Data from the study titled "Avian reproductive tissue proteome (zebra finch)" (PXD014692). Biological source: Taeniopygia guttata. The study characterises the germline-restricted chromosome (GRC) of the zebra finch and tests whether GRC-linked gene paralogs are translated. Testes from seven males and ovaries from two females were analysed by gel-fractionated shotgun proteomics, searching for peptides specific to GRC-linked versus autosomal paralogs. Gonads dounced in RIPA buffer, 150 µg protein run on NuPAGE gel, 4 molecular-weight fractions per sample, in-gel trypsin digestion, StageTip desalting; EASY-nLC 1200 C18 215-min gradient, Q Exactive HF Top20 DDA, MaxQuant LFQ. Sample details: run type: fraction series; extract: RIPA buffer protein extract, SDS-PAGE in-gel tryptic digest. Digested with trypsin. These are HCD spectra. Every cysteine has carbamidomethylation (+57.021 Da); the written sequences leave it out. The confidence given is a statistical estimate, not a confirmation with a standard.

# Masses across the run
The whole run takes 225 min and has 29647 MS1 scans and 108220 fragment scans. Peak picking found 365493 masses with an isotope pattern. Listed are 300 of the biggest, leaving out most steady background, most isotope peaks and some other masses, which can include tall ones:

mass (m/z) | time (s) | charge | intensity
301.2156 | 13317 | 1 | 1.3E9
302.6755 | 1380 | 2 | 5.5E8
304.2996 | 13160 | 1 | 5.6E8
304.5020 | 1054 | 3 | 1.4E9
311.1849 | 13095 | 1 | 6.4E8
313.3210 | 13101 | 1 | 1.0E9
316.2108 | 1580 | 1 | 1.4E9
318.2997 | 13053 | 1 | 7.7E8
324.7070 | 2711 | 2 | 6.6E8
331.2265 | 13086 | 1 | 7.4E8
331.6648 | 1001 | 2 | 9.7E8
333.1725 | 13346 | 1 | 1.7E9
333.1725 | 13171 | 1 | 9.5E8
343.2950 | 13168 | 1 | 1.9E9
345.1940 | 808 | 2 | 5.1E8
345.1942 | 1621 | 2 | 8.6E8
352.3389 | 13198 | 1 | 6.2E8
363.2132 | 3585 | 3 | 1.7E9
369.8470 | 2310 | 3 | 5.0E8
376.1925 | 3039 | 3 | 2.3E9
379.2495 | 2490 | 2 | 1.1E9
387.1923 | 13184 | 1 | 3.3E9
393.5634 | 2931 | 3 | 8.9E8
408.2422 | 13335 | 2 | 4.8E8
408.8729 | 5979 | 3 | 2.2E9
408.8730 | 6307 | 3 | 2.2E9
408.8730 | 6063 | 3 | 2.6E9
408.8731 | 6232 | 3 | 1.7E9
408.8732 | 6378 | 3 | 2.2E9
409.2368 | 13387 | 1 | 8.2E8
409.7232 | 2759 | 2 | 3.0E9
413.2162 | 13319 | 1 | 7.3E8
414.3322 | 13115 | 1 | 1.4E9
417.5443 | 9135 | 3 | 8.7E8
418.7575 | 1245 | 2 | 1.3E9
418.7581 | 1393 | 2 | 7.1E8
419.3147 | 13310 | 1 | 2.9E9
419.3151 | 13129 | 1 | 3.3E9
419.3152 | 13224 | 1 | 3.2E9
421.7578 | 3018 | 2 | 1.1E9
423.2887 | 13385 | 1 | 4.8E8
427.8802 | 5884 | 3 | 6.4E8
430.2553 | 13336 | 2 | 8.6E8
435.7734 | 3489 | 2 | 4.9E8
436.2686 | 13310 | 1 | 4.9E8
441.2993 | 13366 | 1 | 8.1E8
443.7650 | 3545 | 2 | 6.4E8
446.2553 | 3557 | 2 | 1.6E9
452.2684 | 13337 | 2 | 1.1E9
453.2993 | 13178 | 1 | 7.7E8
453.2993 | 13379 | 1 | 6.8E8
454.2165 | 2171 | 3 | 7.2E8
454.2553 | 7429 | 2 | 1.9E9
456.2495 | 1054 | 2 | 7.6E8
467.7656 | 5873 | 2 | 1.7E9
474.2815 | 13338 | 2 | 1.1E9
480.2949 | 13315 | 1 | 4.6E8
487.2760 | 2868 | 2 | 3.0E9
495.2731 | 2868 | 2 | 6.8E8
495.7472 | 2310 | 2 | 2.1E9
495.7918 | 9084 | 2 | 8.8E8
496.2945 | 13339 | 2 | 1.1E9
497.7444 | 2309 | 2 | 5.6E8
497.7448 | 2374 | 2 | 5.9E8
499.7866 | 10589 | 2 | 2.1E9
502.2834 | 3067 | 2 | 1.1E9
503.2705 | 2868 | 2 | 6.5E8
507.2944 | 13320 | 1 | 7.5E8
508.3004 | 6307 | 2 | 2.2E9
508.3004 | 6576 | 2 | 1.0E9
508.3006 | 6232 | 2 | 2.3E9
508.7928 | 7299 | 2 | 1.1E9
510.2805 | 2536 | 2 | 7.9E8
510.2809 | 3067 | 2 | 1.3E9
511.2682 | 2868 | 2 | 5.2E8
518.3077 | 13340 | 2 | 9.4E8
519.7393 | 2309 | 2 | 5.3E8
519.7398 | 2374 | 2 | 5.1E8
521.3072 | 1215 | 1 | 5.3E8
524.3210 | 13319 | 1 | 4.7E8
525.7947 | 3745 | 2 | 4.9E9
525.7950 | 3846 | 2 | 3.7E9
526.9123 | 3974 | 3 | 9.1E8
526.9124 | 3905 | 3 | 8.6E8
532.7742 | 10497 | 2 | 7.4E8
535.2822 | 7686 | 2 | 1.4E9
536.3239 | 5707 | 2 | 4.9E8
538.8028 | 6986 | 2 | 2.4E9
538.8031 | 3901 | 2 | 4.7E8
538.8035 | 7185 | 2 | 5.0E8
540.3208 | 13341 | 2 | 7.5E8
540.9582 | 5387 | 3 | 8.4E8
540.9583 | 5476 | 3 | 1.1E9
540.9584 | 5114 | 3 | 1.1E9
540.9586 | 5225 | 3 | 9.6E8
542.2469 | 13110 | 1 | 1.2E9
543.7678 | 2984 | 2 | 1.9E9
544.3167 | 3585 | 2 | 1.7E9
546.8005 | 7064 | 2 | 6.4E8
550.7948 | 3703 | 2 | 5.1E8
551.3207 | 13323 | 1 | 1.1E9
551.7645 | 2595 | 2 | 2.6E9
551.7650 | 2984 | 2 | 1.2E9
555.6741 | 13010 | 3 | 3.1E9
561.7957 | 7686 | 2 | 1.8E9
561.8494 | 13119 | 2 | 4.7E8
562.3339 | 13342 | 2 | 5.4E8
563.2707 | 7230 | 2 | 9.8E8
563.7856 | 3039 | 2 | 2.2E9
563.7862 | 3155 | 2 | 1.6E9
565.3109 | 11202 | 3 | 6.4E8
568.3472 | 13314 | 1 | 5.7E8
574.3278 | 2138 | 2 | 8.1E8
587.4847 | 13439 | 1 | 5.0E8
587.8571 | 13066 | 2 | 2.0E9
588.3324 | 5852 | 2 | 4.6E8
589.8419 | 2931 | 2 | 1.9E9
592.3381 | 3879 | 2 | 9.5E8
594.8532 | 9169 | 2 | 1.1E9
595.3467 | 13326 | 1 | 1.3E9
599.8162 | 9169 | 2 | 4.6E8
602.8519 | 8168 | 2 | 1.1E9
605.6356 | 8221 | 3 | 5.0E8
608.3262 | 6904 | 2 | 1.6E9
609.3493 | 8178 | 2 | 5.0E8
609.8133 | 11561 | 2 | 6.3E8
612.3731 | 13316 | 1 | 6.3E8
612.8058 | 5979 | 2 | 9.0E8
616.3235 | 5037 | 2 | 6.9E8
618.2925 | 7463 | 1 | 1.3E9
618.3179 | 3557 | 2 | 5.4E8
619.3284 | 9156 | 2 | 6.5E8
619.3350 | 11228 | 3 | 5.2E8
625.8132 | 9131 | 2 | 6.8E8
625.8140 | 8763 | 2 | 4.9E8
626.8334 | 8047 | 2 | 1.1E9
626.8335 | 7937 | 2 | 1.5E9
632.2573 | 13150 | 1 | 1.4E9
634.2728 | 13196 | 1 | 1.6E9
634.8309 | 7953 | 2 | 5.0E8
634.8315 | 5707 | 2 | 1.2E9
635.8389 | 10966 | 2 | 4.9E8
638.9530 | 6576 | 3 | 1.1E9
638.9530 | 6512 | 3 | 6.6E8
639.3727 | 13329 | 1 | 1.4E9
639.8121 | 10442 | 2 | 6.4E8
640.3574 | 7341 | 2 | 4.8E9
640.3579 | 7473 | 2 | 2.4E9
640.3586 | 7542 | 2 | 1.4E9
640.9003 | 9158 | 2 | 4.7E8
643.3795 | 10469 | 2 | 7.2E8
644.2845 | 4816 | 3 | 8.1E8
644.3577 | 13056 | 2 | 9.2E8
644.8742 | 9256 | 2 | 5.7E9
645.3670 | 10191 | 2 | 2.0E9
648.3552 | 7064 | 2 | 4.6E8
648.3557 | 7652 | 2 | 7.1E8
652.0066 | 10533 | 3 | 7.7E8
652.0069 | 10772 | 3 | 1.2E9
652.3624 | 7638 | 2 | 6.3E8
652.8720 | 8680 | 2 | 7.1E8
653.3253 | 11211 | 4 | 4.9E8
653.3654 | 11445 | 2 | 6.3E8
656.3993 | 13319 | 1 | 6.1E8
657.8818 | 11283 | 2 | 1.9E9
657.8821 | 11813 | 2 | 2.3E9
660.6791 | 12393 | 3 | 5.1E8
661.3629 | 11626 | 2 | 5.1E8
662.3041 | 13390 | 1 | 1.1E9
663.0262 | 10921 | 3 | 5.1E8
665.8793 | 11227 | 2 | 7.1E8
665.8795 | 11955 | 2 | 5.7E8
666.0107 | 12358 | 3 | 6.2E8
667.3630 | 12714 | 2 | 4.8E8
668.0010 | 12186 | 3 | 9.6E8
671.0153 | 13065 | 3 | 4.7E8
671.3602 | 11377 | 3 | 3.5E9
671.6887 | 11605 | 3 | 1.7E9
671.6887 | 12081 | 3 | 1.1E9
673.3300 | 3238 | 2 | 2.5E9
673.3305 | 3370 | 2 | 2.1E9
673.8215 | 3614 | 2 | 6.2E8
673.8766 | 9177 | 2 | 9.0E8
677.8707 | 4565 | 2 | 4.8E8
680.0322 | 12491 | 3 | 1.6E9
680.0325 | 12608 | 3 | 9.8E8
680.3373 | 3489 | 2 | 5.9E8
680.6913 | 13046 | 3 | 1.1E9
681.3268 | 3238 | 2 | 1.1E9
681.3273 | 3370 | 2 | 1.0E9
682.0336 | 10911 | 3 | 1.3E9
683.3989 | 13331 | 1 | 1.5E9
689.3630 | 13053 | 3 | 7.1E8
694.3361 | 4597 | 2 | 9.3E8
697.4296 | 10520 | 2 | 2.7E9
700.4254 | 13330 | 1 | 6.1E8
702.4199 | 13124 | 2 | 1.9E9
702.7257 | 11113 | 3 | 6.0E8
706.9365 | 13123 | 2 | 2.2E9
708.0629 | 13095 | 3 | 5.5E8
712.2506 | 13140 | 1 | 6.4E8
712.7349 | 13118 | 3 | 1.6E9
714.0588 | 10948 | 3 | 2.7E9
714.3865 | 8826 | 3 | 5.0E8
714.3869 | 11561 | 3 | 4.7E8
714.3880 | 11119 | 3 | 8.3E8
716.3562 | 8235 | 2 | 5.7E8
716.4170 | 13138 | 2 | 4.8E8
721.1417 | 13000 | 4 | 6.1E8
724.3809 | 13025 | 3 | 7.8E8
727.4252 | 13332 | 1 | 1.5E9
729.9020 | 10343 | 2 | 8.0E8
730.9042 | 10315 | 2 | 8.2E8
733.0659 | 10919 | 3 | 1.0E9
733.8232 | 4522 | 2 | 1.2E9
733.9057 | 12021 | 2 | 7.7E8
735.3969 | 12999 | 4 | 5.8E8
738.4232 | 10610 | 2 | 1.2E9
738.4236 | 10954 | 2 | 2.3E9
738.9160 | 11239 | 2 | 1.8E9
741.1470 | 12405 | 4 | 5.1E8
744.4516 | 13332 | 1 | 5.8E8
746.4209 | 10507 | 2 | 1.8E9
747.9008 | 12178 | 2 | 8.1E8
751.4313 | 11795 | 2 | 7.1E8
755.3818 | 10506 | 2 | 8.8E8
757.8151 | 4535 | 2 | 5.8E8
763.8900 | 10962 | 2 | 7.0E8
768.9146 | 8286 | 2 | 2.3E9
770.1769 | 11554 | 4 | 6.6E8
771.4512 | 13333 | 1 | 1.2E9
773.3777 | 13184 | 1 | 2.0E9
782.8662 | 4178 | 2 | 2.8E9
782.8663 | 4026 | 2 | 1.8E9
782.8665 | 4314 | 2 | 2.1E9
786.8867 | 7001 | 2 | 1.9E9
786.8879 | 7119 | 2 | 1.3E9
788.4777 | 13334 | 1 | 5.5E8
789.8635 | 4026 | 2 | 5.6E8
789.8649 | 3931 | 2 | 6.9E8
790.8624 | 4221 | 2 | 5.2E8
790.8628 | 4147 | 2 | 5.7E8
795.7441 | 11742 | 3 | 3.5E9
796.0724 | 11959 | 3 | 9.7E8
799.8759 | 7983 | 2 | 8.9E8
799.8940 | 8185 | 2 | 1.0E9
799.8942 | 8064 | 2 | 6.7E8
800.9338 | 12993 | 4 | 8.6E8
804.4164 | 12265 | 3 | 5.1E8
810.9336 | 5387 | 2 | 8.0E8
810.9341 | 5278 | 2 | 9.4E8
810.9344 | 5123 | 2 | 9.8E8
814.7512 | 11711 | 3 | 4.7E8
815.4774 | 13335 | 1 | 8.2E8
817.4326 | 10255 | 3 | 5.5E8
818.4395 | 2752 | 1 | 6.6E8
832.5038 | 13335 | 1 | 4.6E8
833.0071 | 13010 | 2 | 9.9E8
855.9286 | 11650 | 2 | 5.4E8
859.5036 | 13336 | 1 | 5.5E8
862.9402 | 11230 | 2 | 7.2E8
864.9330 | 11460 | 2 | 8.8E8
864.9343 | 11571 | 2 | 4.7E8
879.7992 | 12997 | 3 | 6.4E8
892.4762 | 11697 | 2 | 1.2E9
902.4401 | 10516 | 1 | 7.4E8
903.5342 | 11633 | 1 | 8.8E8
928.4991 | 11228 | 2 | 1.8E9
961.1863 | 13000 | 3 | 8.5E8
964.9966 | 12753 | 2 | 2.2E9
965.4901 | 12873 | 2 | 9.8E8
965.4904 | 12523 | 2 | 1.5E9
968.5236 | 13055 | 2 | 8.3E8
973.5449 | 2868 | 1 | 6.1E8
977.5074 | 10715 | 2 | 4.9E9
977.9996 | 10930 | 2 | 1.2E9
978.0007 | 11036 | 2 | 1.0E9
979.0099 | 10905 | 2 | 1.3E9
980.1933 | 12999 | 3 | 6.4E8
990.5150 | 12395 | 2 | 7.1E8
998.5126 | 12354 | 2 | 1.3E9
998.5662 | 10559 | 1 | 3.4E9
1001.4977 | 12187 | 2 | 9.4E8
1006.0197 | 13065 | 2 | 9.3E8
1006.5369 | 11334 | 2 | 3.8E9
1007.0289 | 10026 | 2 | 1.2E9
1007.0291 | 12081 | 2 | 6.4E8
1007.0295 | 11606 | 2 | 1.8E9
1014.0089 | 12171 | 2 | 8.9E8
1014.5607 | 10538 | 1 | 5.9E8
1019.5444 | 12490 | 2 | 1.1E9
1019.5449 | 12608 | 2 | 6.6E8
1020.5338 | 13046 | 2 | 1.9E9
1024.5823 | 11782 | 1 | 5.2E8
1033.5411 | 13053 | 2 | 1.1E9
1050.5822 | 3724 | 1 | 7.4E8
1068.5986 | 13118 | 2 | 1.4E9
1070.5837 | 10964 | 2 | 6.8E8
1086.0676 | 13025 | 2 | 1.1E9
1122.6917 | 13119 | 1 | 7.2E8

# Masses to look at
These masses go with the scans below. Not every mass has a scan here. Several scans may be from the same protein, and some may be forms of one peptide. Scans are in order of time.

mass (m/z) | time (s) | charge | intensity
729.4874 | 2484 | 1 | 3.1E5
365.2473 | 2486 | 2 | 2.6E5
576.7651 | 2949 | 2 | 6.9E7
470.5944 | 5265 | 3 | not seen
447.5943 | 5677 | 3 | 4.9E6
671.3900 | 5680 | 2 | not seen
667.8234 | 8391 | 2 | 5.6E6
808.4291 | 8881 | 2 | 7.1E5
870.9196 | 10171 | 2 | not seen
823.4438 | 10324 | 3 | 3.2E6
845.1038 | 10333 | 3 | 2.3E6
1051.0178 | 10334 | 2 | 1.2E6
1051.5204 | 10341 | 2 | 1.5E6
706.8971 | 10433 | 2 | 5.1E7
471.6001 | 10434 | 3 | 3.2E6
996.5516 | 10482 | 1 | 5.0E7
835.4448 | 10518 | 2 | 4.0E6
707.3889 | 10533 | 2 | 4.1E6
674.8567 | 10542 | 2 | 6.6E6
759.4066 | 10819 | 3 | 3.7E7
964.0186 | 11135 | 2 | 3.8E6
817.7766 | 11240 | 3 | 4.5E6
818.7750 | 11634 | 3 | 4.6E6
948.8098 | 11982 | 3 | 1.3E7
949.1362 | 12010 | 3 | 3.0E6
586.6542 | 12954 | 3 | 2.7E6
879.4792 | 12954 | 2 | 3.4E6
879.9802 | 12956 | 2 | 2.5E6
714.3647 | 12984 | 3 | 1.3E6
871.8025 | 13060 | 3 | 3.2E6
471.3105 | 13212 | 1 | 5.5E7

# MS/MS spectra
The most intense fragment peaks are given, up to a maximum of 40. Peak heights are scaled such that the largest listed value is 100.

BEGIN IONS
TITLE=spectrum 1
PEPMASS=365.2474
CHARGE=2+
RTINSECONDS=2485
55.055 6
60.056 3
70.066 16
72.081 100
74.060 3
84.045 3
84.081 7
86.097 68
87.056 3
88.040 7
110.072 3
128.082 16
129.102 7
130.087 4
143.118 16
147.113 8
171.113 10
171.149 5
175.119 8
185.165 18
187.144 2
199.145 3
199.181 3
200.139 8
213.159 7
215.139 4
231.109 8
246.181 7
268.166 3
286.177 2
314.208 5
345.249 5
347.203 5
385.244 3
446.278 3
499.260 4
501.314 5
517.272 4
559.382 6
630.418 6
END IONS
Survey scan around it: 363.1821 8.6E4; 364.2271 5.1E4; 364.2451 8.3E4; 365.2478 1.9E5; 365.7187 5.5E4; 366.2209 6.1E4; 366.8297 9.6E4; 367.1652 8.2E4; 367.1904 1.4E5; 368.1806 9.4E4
Peptide candidates: {"VATIVVK": "98%"}
Peak identities: 72.08 imm. V; 86.10 imm. L/I; 185.17 internal IV-CO; 143.12 a2; 171.11 b2; 147.11 y1; 84.08 imm. K-NH3; 129.10 y1-H2O; 213.16 internal IV; 246.18 y2; 559.38 y5; 630.42 y6; 171.15 internal VV-CO; 314.21 internal TIV; 345.25 y3; 215.14 internal TI; 130.09 y1-NH3; 199.15 internal VV; 385.24 b4; 74.06 imm. T; 268.17 internal ATI-H2O; 286.18 internal ATI; 187.14 internal TI-CO

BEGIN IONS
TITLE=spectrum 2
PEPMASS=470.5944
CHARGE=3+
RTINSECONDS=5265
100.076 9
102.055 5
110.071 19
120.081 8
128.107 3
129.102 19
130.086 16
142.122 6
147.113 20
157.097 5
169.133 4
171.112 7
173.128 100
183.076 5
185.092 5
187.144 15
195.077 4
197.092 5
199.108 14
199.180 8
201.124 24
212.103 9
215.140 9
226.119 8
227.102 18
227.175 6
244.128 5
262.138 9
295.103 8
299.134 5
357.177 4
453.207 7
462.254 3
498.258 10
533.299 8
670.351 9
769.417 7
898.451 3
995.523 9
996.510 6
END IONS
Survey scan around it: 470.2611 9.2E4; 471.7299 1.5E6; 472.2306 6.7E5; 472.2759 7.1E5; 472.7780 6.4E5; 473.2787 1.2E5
Peptide candidates: no confident match

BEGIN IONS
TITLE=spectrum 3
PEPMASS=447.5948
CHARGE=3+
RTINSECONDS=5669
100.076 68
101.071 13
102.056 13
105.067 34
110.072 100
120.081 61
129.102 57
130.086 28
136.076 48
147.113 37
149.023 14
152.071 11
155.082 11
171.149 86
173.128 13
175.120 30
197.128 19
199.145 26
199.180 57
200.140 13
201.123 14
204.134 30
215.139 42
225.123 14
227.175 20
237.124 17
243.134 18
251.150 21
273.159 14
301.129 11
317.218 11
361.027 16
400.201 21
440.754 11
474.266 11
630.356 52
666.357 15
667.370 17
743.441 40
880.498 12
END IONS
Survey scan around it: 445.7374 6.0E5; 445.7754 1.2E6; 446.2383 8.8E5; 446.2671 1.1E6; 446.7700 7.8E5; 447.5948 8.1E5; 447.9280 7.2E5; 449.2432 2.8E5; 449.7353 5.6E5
Peptide candidates: {"VVVYHLGVLGER": "99%"}
Peak identities: 110.07 imm. H; 171.15 a2; 630.36 y6; 136.08 imm. Y; 743.44 y7; 175.12 y1; 199.15 b2; 400.20 internal VYH; 102.06 imm. E; 880.50 y8; 474.27 y4; 440.75 y8^2

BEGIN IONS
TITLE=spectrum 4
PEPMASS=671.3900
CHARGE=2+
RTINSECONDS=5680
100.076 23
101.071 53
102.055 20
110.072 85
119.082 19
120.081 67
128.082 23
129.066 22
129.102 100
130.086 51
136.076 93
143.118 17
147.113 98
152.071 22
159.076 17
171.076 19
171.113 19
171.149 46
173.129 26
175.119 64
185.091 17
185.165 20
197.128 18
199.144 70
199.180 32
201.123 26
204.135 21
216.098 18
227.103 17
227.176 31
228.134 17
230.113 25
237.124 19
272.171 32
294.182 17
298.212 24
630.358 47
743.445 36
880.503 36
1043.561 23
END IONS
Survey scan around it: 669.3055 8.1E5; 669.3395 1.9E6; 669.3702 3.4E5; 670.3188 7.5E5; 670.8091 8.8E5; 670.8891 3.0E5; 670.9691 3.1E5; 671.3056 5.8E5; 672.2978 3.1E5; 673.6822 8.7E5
Peptide candidates: {"VVVYHLGVLGER selected as M+1": "99%"}
Peak identities: 136.08 imm. Y; 110.07 imm. H; 199.14 b2; 175.12 y1; 630.36 y6; 171.15 a2; 880.50 y8; 743.45 y7; 298.21 b3; 1043.56 y9; 102.06 imm. E

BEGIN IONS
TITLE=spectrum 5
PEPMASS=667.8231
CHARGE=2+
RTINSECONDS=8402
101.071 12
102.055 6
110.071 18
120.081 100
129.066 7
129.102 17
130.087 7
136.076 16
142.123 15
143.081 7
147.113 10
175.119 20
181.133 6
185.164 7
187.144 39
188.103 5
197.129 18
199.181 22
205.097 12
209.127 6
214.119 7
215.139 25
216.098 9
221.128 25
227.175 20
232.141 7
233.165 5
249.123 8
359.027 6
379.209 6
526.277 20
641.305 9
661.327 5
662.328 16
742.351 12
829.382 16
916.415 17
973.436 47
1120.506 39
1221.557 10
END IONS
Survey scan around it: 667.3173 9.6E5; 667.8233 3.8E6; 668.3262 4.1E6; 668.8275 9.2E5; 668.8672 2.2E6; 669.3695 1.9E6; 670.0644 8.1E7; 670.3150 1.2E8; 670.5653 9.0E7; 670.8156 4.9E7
Peptide candidates: {"ITFGSSTDFFGR": "99%"}
Peak identities: 120.08 imm. F; 973.44 y9; 1120.51 y10; 187.14 a2; 215.14 b2; 221.13 internal TF-CO; 526.28 y4; 175.12 y1; 197.13 b2-H2O; 916.42 y8; 829.38 y7; 205.10 internal FG; 742.35 y6; 1221.56 y11; 641.31 y5; 249.12 internal TF; 232.14 y2; 379.21 y3

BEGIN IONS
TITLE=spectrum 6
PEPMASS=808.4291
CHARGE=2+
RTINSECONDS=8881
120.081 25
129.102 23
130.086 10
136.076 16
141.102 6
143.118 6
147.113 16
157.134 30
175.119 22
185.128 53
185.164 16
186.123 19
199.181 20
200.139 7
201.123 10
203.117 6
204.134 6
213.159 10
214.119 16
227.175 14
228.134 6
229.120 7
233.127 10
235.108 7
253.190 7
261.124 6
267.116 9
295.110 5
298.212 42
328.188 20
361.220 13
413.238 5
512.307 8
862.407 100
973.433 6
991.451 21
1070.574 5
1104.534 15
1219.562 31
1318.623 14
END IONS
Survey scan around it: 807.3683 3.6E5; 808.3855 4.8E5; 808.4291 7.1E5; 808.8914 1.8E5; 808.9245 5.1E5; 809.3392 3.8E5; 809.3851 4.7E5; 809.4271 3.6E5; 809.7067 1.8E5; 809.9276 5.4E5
Peptide candidates: {"AILVDLEPGTMDSVR": "90%"}
Peak identities: 862.41 y8; 185.13 b2; 298.21 b3; 1219.56 y11; 157.13 a2; 175.12 y1; 991.45 y9; 199.18 internal IL-CO; 328.19 internal LVD; 185.16 internal LV-CO; 1104.53 y10; 1318.62 y12; 227.18 internal IL; 361.22 y3; 201.12 internal DL-CO; 213.16 internal LV; 512.31 b5; 229.12 internal DL; 973.43 y9-H2O

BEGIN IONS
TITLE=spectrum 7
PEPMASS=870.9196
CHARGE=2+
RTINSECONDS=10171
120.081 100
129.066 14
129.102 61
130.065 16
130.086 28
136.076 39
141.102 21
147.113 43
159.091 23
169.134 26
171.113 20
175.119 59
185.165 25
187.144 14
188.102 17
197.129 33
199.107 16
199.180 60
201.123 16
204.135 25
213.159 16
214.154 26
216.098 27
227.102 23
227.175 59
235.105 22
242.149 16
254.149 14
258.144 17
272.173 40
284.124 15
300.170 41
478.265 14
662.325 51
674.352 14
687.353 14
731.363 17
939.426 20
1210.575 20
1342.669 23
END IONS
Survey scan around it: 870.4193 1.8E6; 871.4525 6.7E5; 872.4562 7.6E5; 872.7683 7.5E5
Peptide candidates: {"VPEGFTAVMSATSWEK selected as M+1": "70%", "other": "30%"}
Peak identities: 120.08 imm. F; 129.10 y1-H2O; 147.11 y1; 197.13 b2; 130.09 y1-NH3; 169.13 a2; 159.09 imm. W; 1210.58 y11; 939.43 y8; 258.14 y2-H2O; 284.12 internal PEG

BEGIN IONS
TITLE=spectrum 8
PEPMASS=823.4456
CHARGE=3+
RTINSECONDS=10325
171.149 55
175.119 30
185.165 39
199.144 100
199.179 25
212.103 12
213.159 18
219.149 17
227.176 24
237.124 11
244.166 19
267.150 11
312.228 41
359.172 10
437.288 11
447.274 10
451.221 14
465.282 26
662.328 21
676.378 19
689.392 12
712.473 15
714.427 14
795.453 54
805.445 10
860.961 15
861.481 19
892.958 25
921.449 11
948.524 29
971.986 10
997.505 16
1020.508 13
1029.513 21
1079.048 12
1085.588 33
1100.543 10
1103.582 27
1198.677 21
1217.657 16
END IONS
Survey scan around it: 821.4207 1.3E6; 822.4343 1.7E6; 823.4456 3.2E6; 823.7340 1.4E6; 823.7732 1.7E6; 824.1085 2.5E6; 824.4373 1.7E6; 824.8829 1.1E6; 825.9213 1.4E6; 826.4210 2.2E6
Peptide candidates: {"VVIVN[Deamidated]GTPM[Oxidation]ENVLHSFAVQQLR": "80%", "VVIVNGTPM[Oxidation]ENVLHSFAVQQLR selected as M+1": "10%"}
Peak identities, assuming the first: 199.14 b2; 171.15 a2; 312.23 b3; 185.17 internal VI-CO; 1085.59 y9; 175.12 y1; 948.52 y8; 892.96 y15^2; 1029.51 y18^2; 1198.68 y10; 861.48 y7; 213.16 internal VI; 997.51 y18-CH4SO^2; 860.96 y15-CH4SO^2; 714.43 y6; 1020.51 y18-H2O^2; 1079.05 y19^2; 971.99 y17^2

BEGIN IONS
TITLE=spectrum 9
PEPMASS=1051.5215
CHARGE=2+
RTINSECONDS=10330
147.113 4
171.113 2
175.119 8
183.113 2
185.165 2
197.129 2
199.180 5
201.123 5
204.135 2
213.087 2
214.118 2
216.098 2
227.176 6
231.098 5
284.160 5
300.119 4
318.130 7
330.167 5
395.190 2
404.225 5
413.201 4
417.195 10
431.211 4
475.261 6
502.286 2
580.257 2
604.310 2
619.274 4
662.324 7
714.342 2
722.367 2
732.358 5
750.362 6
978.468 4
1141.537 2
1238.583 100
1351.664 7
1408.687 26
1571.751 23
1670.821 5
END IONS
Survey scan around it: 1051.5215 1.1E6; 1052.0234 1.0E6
Peptide candidates: {"ISTEVYGLPYTCLEAATGR selected as M+1": "99%"}
Peak identities: 1238.58 y11; 1408.69 y13; 1571.75 y14; 417.20 internal STEV; 175.12 y1; 318.13 internal STE; 1351.66 y12; 475.26 y5; 750.36 b7; 330.17 internal TEV; 231.10 internal TE; 201.12 b2; 732.36 b7-H2O; 404.23 y4; 284.16 b3-H2O; 1670.82 y15; 431.21 b4; 300.12 internal STE-H2O; 413.20 b4-H2O; 978.47 y9; 604.31 y6; 183.11 b2-H2O; 722.37 a7; 171.11 internal GL; 213.09 internal TE-H2O; 1141.54 y10

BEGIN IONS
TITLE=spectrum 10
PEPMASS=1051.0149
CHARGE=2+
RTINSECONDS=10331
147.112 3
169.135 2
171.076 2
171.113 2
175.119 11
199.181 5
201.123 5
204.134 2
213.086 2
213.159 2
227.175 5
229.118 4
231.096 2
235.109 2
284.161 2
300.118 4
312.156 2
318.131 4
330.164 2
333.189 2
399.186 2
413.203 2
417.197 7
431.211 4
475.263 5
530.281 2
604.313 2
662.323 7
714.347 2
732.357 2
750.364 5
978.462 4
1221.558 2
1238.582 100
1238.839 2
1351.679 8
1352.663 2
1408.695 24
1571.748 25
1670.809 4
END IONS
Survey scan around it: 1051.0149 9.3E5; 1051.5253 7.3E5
Peptide candidates: {"ISTEVYGLPYTCLEAATGR": "99%"}
Peak identities: 1238.58 y11; 1571.75 y14; 1408.70 y13; 175.12 y1; 1351.68 y12; 417.20 internal STEV; 475.26 y5; 750.36 b7; 201.12 b2; 431.21 b4; 318.13 internal STE; 1670.81 y15; 978.46 y9; 229.12 internal EV; 300.12 internal STE-H2O; 732.36 b7-H2O; 231.10 internal TE; 530.28 b5; 284.16 b3-H2O; 330.16 internal TEV; 413.20 b4-H2O; 171.11 internal GL; 604.31 y6; 312.16 internal TEV-H2O; 333.19 y3; 1221.56 y11-NH3; 213.09 internal TE-H2O

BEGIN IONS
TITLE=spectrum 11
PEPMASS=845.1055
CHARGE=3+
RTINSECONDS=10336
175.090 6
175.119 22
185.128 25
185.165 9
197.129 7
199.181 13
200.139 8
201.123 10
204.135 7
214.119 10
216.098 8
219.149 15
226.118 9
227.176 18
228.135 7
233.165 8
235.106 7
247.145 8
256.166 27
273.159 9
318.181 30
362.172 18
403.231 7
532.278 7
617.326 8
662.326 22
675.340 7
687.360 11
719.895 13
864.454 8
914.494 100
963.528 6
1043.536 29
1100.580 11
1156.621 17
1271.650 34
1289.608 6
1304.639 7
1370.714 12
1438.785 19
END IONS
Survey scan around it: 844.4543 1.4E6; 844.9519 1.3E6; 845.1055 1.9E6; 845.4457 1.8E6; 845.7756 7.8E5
Peptide candidates: {"ALAMETFSATAPQLHVNVQNYVK selected as M+1": "90%"}
Peak identities: 256.17 b3; 185.13 b2; 1438.79 y12; 719.90 y12^2; 1100.58 y9; 864.45 y7; 963.53 y8

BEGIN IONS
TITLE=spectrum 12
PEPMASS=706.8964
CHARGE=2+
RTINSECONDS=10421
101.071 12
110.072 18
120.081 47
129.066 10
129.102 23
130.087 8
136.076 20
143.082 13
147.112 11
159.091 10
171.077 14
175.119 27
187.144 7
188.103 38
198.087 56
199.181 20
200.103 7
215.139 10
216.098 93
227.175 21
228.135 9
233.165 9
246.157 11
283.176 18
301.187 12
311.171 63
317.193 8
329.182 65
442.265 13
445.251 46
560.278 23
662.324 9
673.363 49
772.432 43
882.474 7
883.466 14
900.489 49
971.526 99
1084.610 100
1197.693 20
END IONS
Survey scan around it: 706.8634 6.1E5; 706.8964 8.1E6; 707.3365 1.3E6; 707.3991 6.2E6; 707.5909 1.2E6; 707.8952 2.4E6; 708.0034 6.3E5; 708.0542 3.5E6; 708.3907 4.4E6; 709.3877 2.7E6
Peptide candidates: {"NTILAQVLDQAAR": "99%"}
Peak identities: 1084.61 y10; 971.53 y9; 216.10 b2; 329.18 b3; 311.17 b3-H2O; 198.09 b2-H2O; 900.49 y8; 673.36 y6; 445.25 y4; 772.43 y7; 188.10 a2; 175.12 y1; 560.28 y5; 227.18 internal IL; 199.18 internal IL-CO; 1197.69 y11; 883.47 y8-NH3; 143.08 internal AA; 442.27 b4; 101.07 imm. Q; 301.19 a3; 246.16 y2; 215.14 internal TI; 228.14 internal QV; 317.19 y3; 200.10 internal AQ; 882.47 y8-H2O; 187.14 internal TI-CO

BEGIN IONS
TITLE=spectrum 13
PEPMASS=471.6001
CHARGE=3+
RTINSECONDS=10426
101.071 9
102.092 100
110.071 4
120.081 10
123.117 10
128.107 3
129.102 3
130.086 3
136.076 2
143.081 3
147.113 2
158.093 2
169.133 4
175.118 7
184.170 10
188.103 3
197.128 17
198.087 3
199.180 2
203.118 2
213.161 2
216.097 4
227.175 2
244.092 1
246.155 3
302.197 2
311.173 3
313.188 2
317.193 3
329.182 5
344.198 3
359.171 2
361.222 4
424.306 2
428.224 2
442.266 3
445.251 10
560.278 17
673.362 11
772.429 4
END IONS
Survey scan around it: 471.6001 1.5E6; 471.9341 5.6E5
The same neutral mass as scan 12, in a different charge state and at about the same time. Shared peaks include that scan's b4, y1, y2, y3, y4, y5, y6 and y7.
Peptide candidates: {"NTILAQVLDQAAR": "99%"}
Peak identities: 560.28 y5; 673.36 y6; 445.25 y4; 101.07 imm. Q; 175.12 y1; 329.18 b3; 216.10 b2; 772.43 y7; 317.19 y3; 198.09 b2-H2O; 188.10 a2; 311.17 b3-H2O; 442.27 b4; 246.16 y2; 313.19 internal LAQ; 428.22 y4-NH3; 158.09 y1-NH3

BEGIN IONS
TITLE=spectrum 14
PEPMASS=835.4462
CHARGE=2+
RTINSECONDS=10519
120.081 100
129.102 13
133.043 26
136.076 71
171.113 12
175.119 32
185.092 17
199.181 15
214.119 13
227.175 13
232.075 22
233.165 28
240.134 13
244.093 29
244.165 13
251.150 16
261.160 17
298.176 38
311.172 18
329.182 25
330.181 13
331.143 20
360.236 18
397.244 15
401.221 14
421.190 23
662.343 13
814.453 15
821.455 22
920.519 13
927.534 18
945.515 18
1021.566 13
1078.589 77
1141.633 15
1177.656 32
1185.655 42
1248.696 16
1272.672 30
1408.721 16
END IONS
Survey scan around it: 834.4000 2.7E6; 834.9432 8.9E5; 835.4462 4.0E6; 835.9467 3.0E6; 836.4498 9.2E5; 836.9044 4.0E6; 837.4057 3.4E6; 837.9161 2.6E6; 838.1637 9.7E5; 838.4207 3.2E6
Peptide candidates: {"ADGLQPDMLISLTAPK": "60%", "other": "40%"}
Peak identities: 1185.66 y11; 298.18 y3-NH3; 244.09 b3; 1408.72 b14-H2O; 129.10 y1-H2O; 244.17 y2

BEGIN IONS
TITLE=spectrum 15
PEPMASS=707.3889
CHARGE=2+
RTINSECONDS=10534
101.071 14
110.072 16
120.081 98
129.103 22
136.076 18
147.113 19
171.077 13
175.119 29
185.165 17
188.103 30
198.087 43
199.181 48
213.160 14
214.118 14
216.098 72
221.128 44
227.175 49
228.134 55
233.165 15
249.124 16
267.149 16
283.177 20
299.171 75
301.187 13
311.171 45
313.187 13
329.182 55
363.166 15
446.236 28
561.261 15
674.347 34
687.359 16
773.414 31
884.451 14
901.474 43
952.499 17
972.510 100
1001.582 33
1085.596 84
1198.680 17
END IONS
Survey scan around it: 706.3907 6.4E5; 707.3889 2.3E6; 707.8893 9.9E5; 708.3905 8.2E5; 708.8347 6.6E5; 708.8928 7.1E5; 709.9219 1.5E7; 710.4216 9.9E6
Compared with scan 13, this peptide measures about 0.98 Da heavier. Shared peaks include that scan's b2, b3 and y1. Moved by the same mass: that scan's y4 to 446.24, y5 to 561.26, y6 to 674.35, y7 to 773.41.
Peptide candidates: {"NTILAQVLDQ[Deamidated]AAR": "95%"}
Peak identities: 972.51 y9; 1085.60 y10; 299.17 internal AQV; 216.10 b2; 329.18 b3; 228.13 internal QV; 227.18 internal IL; 199.18 internal IL-CO; 311.17 b3-H2O; 901.47 y8; 198.09 b2-H2O; 674.35 y6; 773.41 y7; 188.10 a2; 175.12 y1; 446.24 y4; 185.17 internal VL-CO; 1198.68 y11; 561.26 y5; 213.16 internal VL; 884.45 y8-NH3; 101.07 imm. Q; 313.19 internal LAQ; 301.19 a3

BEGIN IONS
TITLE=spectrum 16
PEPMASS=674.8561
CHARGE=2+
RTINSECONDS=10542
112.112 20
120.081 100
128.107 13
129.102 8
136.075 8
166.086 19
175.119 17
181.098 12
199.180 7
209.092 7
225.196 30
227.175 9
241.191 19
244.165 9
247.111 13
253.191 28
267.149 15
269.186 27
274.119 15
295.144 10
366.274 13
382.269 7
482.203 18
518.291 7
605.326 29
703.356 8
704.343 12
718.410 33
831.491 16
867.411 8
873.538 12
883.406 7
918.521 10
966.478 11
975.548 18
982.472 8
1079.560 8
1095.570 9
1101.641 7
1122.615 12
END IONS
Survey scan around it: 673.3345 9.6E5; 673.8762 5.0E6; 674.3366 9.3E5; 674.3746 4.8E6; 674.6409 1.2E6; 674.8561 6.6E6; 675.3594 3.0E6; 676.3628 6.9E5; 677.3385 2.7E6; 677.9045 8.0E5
Peptide candidates: {"EPFGSILSTLER": "99%"}
Peak identities: 120.08 imm. F; 718.41 y6; 605.33 y5; 975.55 y9; 175.12 y1; 831.49 y7; 1122.62 y10; 918.52 y8; 209.09 b2-H2O; 518.29 y4

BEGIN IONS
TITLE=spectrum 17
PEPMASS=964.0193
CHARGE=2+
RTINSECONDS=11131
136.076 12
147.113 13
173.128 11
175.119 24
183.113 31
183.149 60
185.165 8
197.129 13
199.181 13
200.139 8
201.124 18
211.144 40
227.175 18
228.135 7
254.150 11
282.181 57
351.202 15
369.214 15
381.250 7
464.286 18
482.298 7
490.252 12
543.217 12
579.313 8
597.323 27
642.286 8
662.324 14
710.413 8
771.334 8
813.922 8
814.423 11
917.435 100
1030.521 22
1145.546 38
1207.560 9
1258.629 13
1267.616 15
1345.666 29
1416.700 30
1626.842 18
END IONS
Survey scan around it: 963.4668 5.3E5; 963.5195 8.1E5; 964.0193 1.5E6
Peptide candidates: {"VTVPIASIDIPSGWDVEK selected as M+1": "99%"}
Peak identities: 917.44 y8; 183.15 internal PI-CO; 282.18 b3-H2O; 211.14 internal PI; 1145.55 y10; 183.11 b2-H2O; 1416.70 y13; 1345.67 y12; 597.32 internal PIASID; 1030.52 y9; 1626.84 y15; 201.12 b2; 369.21 internal PIAS; 1258.63 y11; 197.13 internal VP; 147.11 y1; 543.22 internal PSGWD; 490.25 y4; 814.42 y15^2+i; 173.13 a2; 813.92 y15^2; 642.29 internal PSGWDV; 482.30 internal PIASI; 381.25 internal VPIA

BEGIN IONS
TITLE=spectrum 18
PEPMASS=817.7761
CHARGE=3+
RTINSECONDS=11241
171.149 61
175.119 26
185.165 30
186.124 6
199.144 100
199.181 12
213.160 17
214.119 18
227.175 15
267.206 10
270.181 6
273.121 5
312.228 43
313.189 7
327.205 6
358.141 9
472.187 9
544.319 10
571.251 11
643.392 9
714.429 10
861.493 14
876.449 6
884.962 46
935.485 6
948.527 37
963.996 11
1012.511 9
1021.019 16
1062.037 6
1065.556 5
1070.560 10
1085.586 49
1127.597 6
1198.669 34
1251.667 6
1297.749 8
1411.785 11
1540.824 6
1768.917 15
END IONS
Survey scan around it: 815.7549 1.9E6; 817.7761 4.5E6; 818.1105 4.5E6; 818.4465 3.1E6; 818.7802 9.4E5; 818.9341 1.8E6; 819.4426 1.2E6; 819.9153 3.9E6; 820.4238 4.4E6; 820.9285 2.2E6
Peptide candidates: {"VVIVNGTPMENVLHSFAVQQLR": "99%"}
Peak identities: 199.14 b2; 171.15 a2; 1085.59 y9; 884.96 y15^2; 312.23 b3; 948.53 y8; 1198.67 y10; 185.17 internal VI-CO; 175.12 y1; 214.12 internal VN; 213.16 internal VI; 1021.02 y18^2; 1768.92 y15; 861.49 y7; 571.25 internal PMENV; 964.00 y17^2; 1411.79 y12; 714.43 y6; 1070.56 y19^2; 544.32 y4; 643.39 y5; 358.14 internal PME; 472.19 internal PMEN; 1012.51 y18-NH3^2; 1297.75 y11; 876.45 y15-NH3^2; 1540.82 y13; 327.21 internal IVN; 186.12 internal VN-CO; 935.49 y16^2; 1062.04 y19-NH3^2; 273.12 internal NGT

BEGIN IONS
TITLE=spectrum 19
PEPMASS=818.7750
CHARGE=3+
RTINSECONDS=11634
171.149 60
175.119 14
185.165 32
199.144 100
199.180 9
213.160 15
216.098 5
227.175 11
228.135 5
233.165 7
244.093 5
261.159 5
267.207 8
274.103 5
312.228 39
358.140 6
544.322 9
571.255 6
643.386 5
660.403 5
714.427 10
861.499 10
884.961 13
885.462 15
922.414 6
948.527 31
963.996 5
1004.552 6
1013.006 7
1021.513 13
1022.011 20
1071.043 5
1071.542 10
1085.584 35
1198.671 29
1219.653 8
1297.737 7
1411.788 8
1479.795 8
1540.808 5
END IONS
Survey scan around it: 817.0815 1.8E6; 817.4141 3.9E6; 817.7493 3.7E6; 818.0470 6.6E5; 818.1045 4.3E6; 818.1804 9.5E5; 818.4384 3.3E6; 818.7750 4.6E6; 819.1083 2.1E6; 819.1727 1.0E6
Peptide candidates: {"VVIVN[Deamidated]GTPMENVLHSFAVQQLR selected as M+2": "90%"}
Peak identities: 199.14 b2; 171.15 a2; 312.23 b3; 1085.58 y9; 185.17 internal VI-CO; 948.53 y8; 1198.67 y10; 1022.01 y18^2+i; 885.46 y15^2+i; 213.16 internal VI; 175.12 y1; 1021.51 y18^2; 884.96 y15^2; 714.43 y6; 861.50 y7; 1071.54 y19^2+i; 544.32 y4; 1411.79 y12; 1297.74 y11; 1013.01 y18-NH3^2; 358.14 internal PME; 571.26 internal PMENV; 643.39 y5; 216.10 internal EN-CO; 274.10 internal N[Deamidated]GT; 244.09 internal EN; 1071.04 y19^2; 964.00 y17^2; 228.14 internal VQ

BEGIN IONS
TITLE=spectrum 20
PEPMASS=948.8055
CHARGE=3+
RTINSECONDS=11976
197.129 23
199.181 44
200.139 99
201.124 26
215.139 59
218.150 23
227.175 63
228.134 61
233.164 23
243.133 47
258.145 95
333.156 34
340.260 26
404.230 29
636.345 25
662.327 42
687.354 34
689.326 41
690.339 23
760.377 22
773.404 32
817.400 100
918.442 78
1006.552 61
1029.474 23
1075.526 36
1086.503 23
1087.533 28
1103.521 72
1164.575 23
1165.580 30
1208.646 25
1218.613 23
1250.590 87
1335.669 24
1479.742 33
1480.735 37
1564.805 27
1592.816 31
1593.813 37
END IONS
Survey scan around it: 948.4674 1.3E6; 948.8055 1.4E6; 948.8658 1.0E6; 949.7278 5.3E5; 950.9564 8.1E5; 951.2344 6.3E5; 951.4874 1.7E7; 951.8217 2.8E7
Peptide candidates: {"SGLFGQLFRPDNFIFGQTGAGNNWAK selected as M+2": "65%", "SGLFGQLFRPDN[Deamidated]FIFGQTGAGNNWAK selected as M+1": "20%"}
Peak identities, assuming the first: 817.40 y8; 200.14 y2-H2O; 258.15 b3; 1250.59 y12; 918.44 y9; 1103.52 y11; 1006.55 b9; 689.33 y6; 1593.81 b14+i; 1480.74 b13+i; 333.16 internal FGQ; 1479.74 b13; 1592.82 b14; 404.23 y3; 201.12 y2-NH3; 1086.50 y11-NH3; 218.15 y2; 1029.47 y10-NH3; 1218.61 b11; 760.38 y7

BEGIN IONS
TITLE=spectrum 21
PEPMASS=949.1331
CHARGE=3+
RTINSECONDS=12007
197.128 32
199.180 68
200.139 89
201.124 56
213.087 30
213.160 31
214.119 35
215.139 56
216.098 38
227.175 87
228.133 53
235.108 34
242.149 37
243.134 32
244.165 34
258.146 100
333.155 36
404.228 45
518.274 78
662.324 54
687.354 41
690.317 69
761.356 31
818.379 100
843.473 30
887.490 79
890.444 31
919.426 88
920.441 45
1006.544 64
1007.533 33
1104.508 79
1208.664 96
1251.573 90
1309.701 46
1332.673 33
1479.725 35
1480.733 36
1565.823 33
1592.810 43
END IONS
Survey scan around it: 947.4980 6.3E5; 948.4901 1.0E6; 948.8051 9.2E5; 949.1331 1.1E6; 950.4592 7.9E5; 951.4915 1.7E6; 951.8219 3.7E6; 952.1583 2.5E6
Peptide candidates: {"SGLFGQLFRPDNFIFGQTGAGN[Deamidated]NWAK selected as M+2": "70%", "SGLFGQLFRPDNFIFGQTGAGNN[Deamidated]WAK selected as M+2": "20%"}
Peak identities, assuming the first: 258.15 b3; 818.38 y8; 1251.57 y12; 200.14 y2-H2O; 919.43 y9; 1104.51 y11; 518.27 y4; 690.32 y6; 1006.54 b9; 201.12 y2-NH3; 404.23 y3; 1592.81 b14; 242.15 internal QL; 333.16 internal FGQ; 1480.73 b13+i; 1479.73 b13; 1332.67 b12; 890.44 b16-NH3^2; 761.36 y7; 213.09 internal PD

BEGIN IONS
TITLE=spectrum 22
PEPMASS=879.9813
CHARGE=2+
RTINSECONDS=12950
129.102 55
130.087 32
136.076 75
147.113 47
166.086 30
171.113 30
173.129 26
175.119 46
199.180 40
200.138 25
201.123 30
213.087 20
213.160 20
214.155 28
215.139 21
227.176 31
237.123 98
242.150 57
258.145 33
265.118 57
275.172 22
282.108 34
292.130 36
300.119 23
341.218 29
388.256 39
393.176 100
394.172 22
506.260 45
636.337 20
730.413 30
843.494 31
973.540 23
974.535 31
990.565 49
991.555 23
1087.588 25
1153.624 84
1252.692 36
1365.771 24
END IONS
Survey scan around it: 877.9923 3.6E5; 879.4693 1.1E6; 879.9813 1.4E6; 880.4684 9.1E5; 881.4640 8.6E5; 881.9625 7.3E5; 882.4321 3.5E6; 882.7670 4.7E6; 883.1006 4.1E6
Peptide candidates: {"TYQLVYFLDQVLQK selected as M+1": "99%"}
Peak identities: 393.18 b3; 237.12 a2; 1153.62 y9; 136.08 imm. Y; 265.12 b2; 242.15 internal QL; 129.10 y1-H2O; 990.57 y8; 147.11 y1; 506.26 b4; 388.26 y3; 1252.69 y10; 292.13 internal YQ; 258.15 y2-NH3; 130.09 y1-NH3; 843.49 y7; 730.41 y6; 341.22 internal QLV; 214.16 internal QL-CO; 1365.77 y11; 973.54 y8-NH3; 275.17 y2; 213.16 internal LV

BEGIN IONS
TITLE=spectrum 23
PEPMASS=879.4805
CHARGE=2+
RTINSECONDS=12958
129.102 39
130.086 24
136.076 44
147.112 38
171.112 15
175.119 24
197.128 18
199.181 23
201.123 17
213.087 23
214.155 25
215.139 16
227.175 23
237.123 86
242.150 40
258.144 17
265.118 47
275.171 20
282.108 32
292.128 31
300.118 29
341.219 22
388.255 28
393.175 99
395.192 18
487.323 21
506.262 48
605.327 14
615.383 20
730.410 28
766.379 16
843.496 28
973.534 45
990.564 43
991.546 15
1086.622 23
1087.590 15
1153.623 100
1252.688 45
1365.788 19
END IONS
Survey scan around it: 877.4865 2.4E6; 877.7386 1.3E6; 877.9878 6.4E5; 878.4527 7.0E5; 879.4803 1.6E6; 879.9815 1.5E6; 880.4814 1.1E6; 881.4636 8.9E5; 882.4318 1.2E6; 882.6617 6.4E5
Peptide candidates: {"TYQLVYFLDQVLQK": "99%"}
Peak identities: 1153.62 y9; 393.18 b3; 237.12 a2; 506.26 b4; 265.12 b2; 973.53 y8-NH3; 1252.69 y10; 136.08 imm. Y; 990.56 y8; 242.15 internal QL; 129.10 y1-H2O; 147.11 y1; 292.13 internal YQ; 843.50 y7; 730.41 y6; 388.26 y3; 214.16 internal QL-CO; 130.09 y1-NH3; 341.22 internal QLV; 487.32 y4; 615.38 y5; 275.17 y2; 1365.79 y11; 258.14 y2-NH3; 605.33 b5

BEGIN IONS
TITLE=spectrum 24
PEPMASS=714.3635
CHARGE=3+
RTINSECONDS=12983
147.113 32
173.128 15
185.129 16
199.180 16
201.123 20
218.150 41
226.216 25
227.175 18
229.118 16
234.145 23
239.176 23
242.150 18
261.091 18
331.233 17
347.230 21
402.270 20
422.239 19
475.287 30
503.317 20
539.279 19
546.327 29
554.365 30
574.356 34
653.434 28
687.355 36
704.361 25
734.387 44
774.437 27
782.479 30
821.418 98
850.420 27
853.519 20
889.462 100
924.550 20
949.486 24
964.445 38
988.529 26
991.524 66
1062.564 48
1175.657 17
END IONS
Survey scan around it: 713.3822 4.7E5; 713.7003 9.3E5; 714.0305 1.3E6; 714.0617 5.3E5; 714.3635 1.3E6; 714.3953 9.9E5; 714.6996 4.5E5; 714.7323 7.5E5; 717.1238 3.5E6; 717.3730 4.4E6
Peptide candidates: {"FSVEQLMELAGLSCATAIAK selected as M+2": "99%"}
Peak identities: 821.42 y8; 991.52 y10; 1062.56 y11; 734.39 y7; 218.15 y2; 964.45 b8; 574.36 y6; 147.11 y1; 704.36 b6; 402.27 y4; 503.32 y5; 201.12 y2-NH3; 242.15 internal QL; 261.09 internal ME; 331.23 y3; 185.13 internal LA; 229.12 internal VE

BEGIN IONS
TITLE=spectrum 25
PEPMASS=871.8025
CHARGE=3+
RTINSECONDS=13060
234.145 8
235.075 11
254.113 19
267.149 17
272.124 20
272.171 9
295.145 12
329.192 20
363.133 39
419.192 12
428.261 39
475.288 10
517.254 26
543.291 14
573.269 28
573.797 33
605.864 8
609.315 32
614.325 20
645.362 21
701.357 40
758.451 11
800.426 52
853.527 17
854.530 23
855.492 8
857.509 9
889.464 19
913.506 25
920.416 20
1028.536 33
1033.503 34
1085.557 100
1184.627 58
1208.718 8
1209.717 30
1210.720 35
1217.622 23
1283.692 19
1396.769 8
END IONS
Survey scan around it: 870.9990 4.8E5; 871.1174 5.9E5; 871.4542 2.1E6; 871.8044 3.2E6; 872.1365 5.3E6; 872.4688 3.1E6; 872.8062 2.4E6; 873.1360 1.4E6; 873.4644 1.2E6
Peptide candidates: {"M[Oxidation]SQPIPSYLIALVVGDIVSADVGPR": "99%"}
Peak identities: 1085.56 y11; 1184.63 y12; 800.43 y8; 701.36 y7; 363.13 b3; 428.26 y4; 1033.50 b9; 1028.54 y10; 573.27 b5; 913.51 y9; 1217.62 b11; 645.36 internal PSYLIA; 920.42 b8; 329.19 y3; 614.33 y6; 272.12 internal VGD; 1283.69 y13; 543.29 y5; 235.08 b2; 272.17 y2; 1396.77 y14

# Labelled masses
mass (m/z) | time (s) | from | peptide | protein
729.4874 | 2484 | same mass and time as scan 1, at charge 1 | VATIVVK | Tight junction protein 2 (A0A674H185)
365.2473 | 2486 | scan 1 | VATIVVK | Tight junction protein 2 (A0A674H185)
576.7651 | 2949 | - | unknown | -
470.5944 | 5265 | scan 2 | unknown | -
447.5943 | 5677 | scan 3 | VVVYHLGVLGER | NR2C2AP
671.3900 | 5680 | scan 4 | VVVYHLGVLGER selected as M+1 | NR2C2AP
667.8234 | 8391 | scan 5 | ITFGSSTDFFGR | NR2C2AP
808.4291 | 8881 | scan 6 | AILVDLEPGTMDSVR | Tubulin beta chain (A0A674HV74)
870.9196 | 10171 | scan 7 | VPEGFTAVMSATSWEK selected as M+1 (uncertain) | RNPEP, if the peptide is right
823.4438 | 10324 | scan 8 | VVIVN[Deamidated]GTPM[Oxidation]ENVLHSFAVQQLR (uncertain) | Tight junction protein 2 (A0A674H185)
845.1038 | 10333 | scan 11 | ALAMETFSATAPQLHVNVQNYVK selected as M+1 | RNPEP
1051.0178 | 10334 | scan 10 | ISTEVYGLPYTCLEAATGR | RNPEP
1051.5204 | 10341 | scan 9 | ISTEVYGLPYTCLEAATGR selected as M+1 | RNPEP
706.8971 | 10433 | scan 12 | NTILAQVLDQAAR | PDCD5
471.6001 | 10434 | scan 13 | NTILAQVLDQAAR | PDCD5
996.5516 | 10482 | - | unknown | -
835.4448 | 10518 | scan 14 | ADGLQPDMLISLTAPK (uncertain) | NAXE, if the peptide is right
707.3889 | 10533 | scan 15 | NTILAQVLDQ[Deamidated]AAR | PDCD5
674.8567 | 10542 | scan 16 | EPFGSILSTLER | NAXE
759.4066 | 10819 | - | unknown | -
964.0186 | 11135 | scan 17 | VTVPIASIDIPSGWDVEK selected as M+1 | NAXE
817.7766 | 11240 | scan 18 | VVIVNGTPMENVLHSFAVQQLR | Tight junction protein 2 (A0A674H185)
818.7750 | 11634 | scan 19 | VVIVN[Deamidated]GTPMENVLHSFAVQQLR selected as M+2 | Tight junction protein 2 (A0A674H185)
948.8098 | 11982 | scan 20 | SGLFGQLFRPDNFIFGQTGAGNNWAK selected as M+2 (uncertain) | a variant or close relative of Tubulin beta chain (A0A674HV74)
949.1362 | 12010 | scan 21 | SGLFGQLFRPDNFIFGQTGAGN[Deamidated]NWAK selected as M+2 (uncertain) | a variant or close relative of Tubulin beta chain (A0A674HV74)
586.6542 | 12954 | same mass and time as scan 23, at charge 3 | TYQLVYFLDQVLQK | RNPEP
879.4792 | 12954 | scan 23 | TYQLVYFLDQVLQK | RNPEP
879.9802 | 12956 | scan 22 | TYQLVYFLDQVLQK selected as M+1 | RNPEP
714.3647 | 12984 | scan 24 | FSVEQLMELAGLSCATAIAK selected as M+2 | NAXE
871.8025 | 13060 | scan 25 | M[Oxidation]SQPIPSYLIALVVGDIVSADVGPR | RNPEP
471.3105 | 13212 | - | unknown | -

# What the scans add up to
- Scans 1, 8, 18 and 19: 2 peptides of Tight junction protein 2 (A0A674H185). These scans cover residues 62-83 and 88-94 of its 1110 residues.
- Scans 3, 4 and 5: 2 peptides of Nuclear receptor 2C2-associated protein (NR2C2AP, A0A674GKT9). These scans cover residues 331-354 of its 355 residues.
- Scans 6, 20 and 21: 2 peptides of Tubulin beta chain (LOC115493080, A0A674HV74) or of its close relatives.
- Scans 9, 10, 11, 22, 23 and 25: 4 peptides of Aminopeptidase B (RNPEP, H0YSS3). These scans cover residues 317-341, 453-471, 627-640 and 715-737 of its 747 residues. Scan 7 may belong here too.
- Scans 16, 17 and 24: 3 peptides of NAD(P)H-hydrate epimerase (NAXE, H0YZK0). These scans cover residues 89-108 and 209-238 of its 299 residues. Scan 14 may belong here too.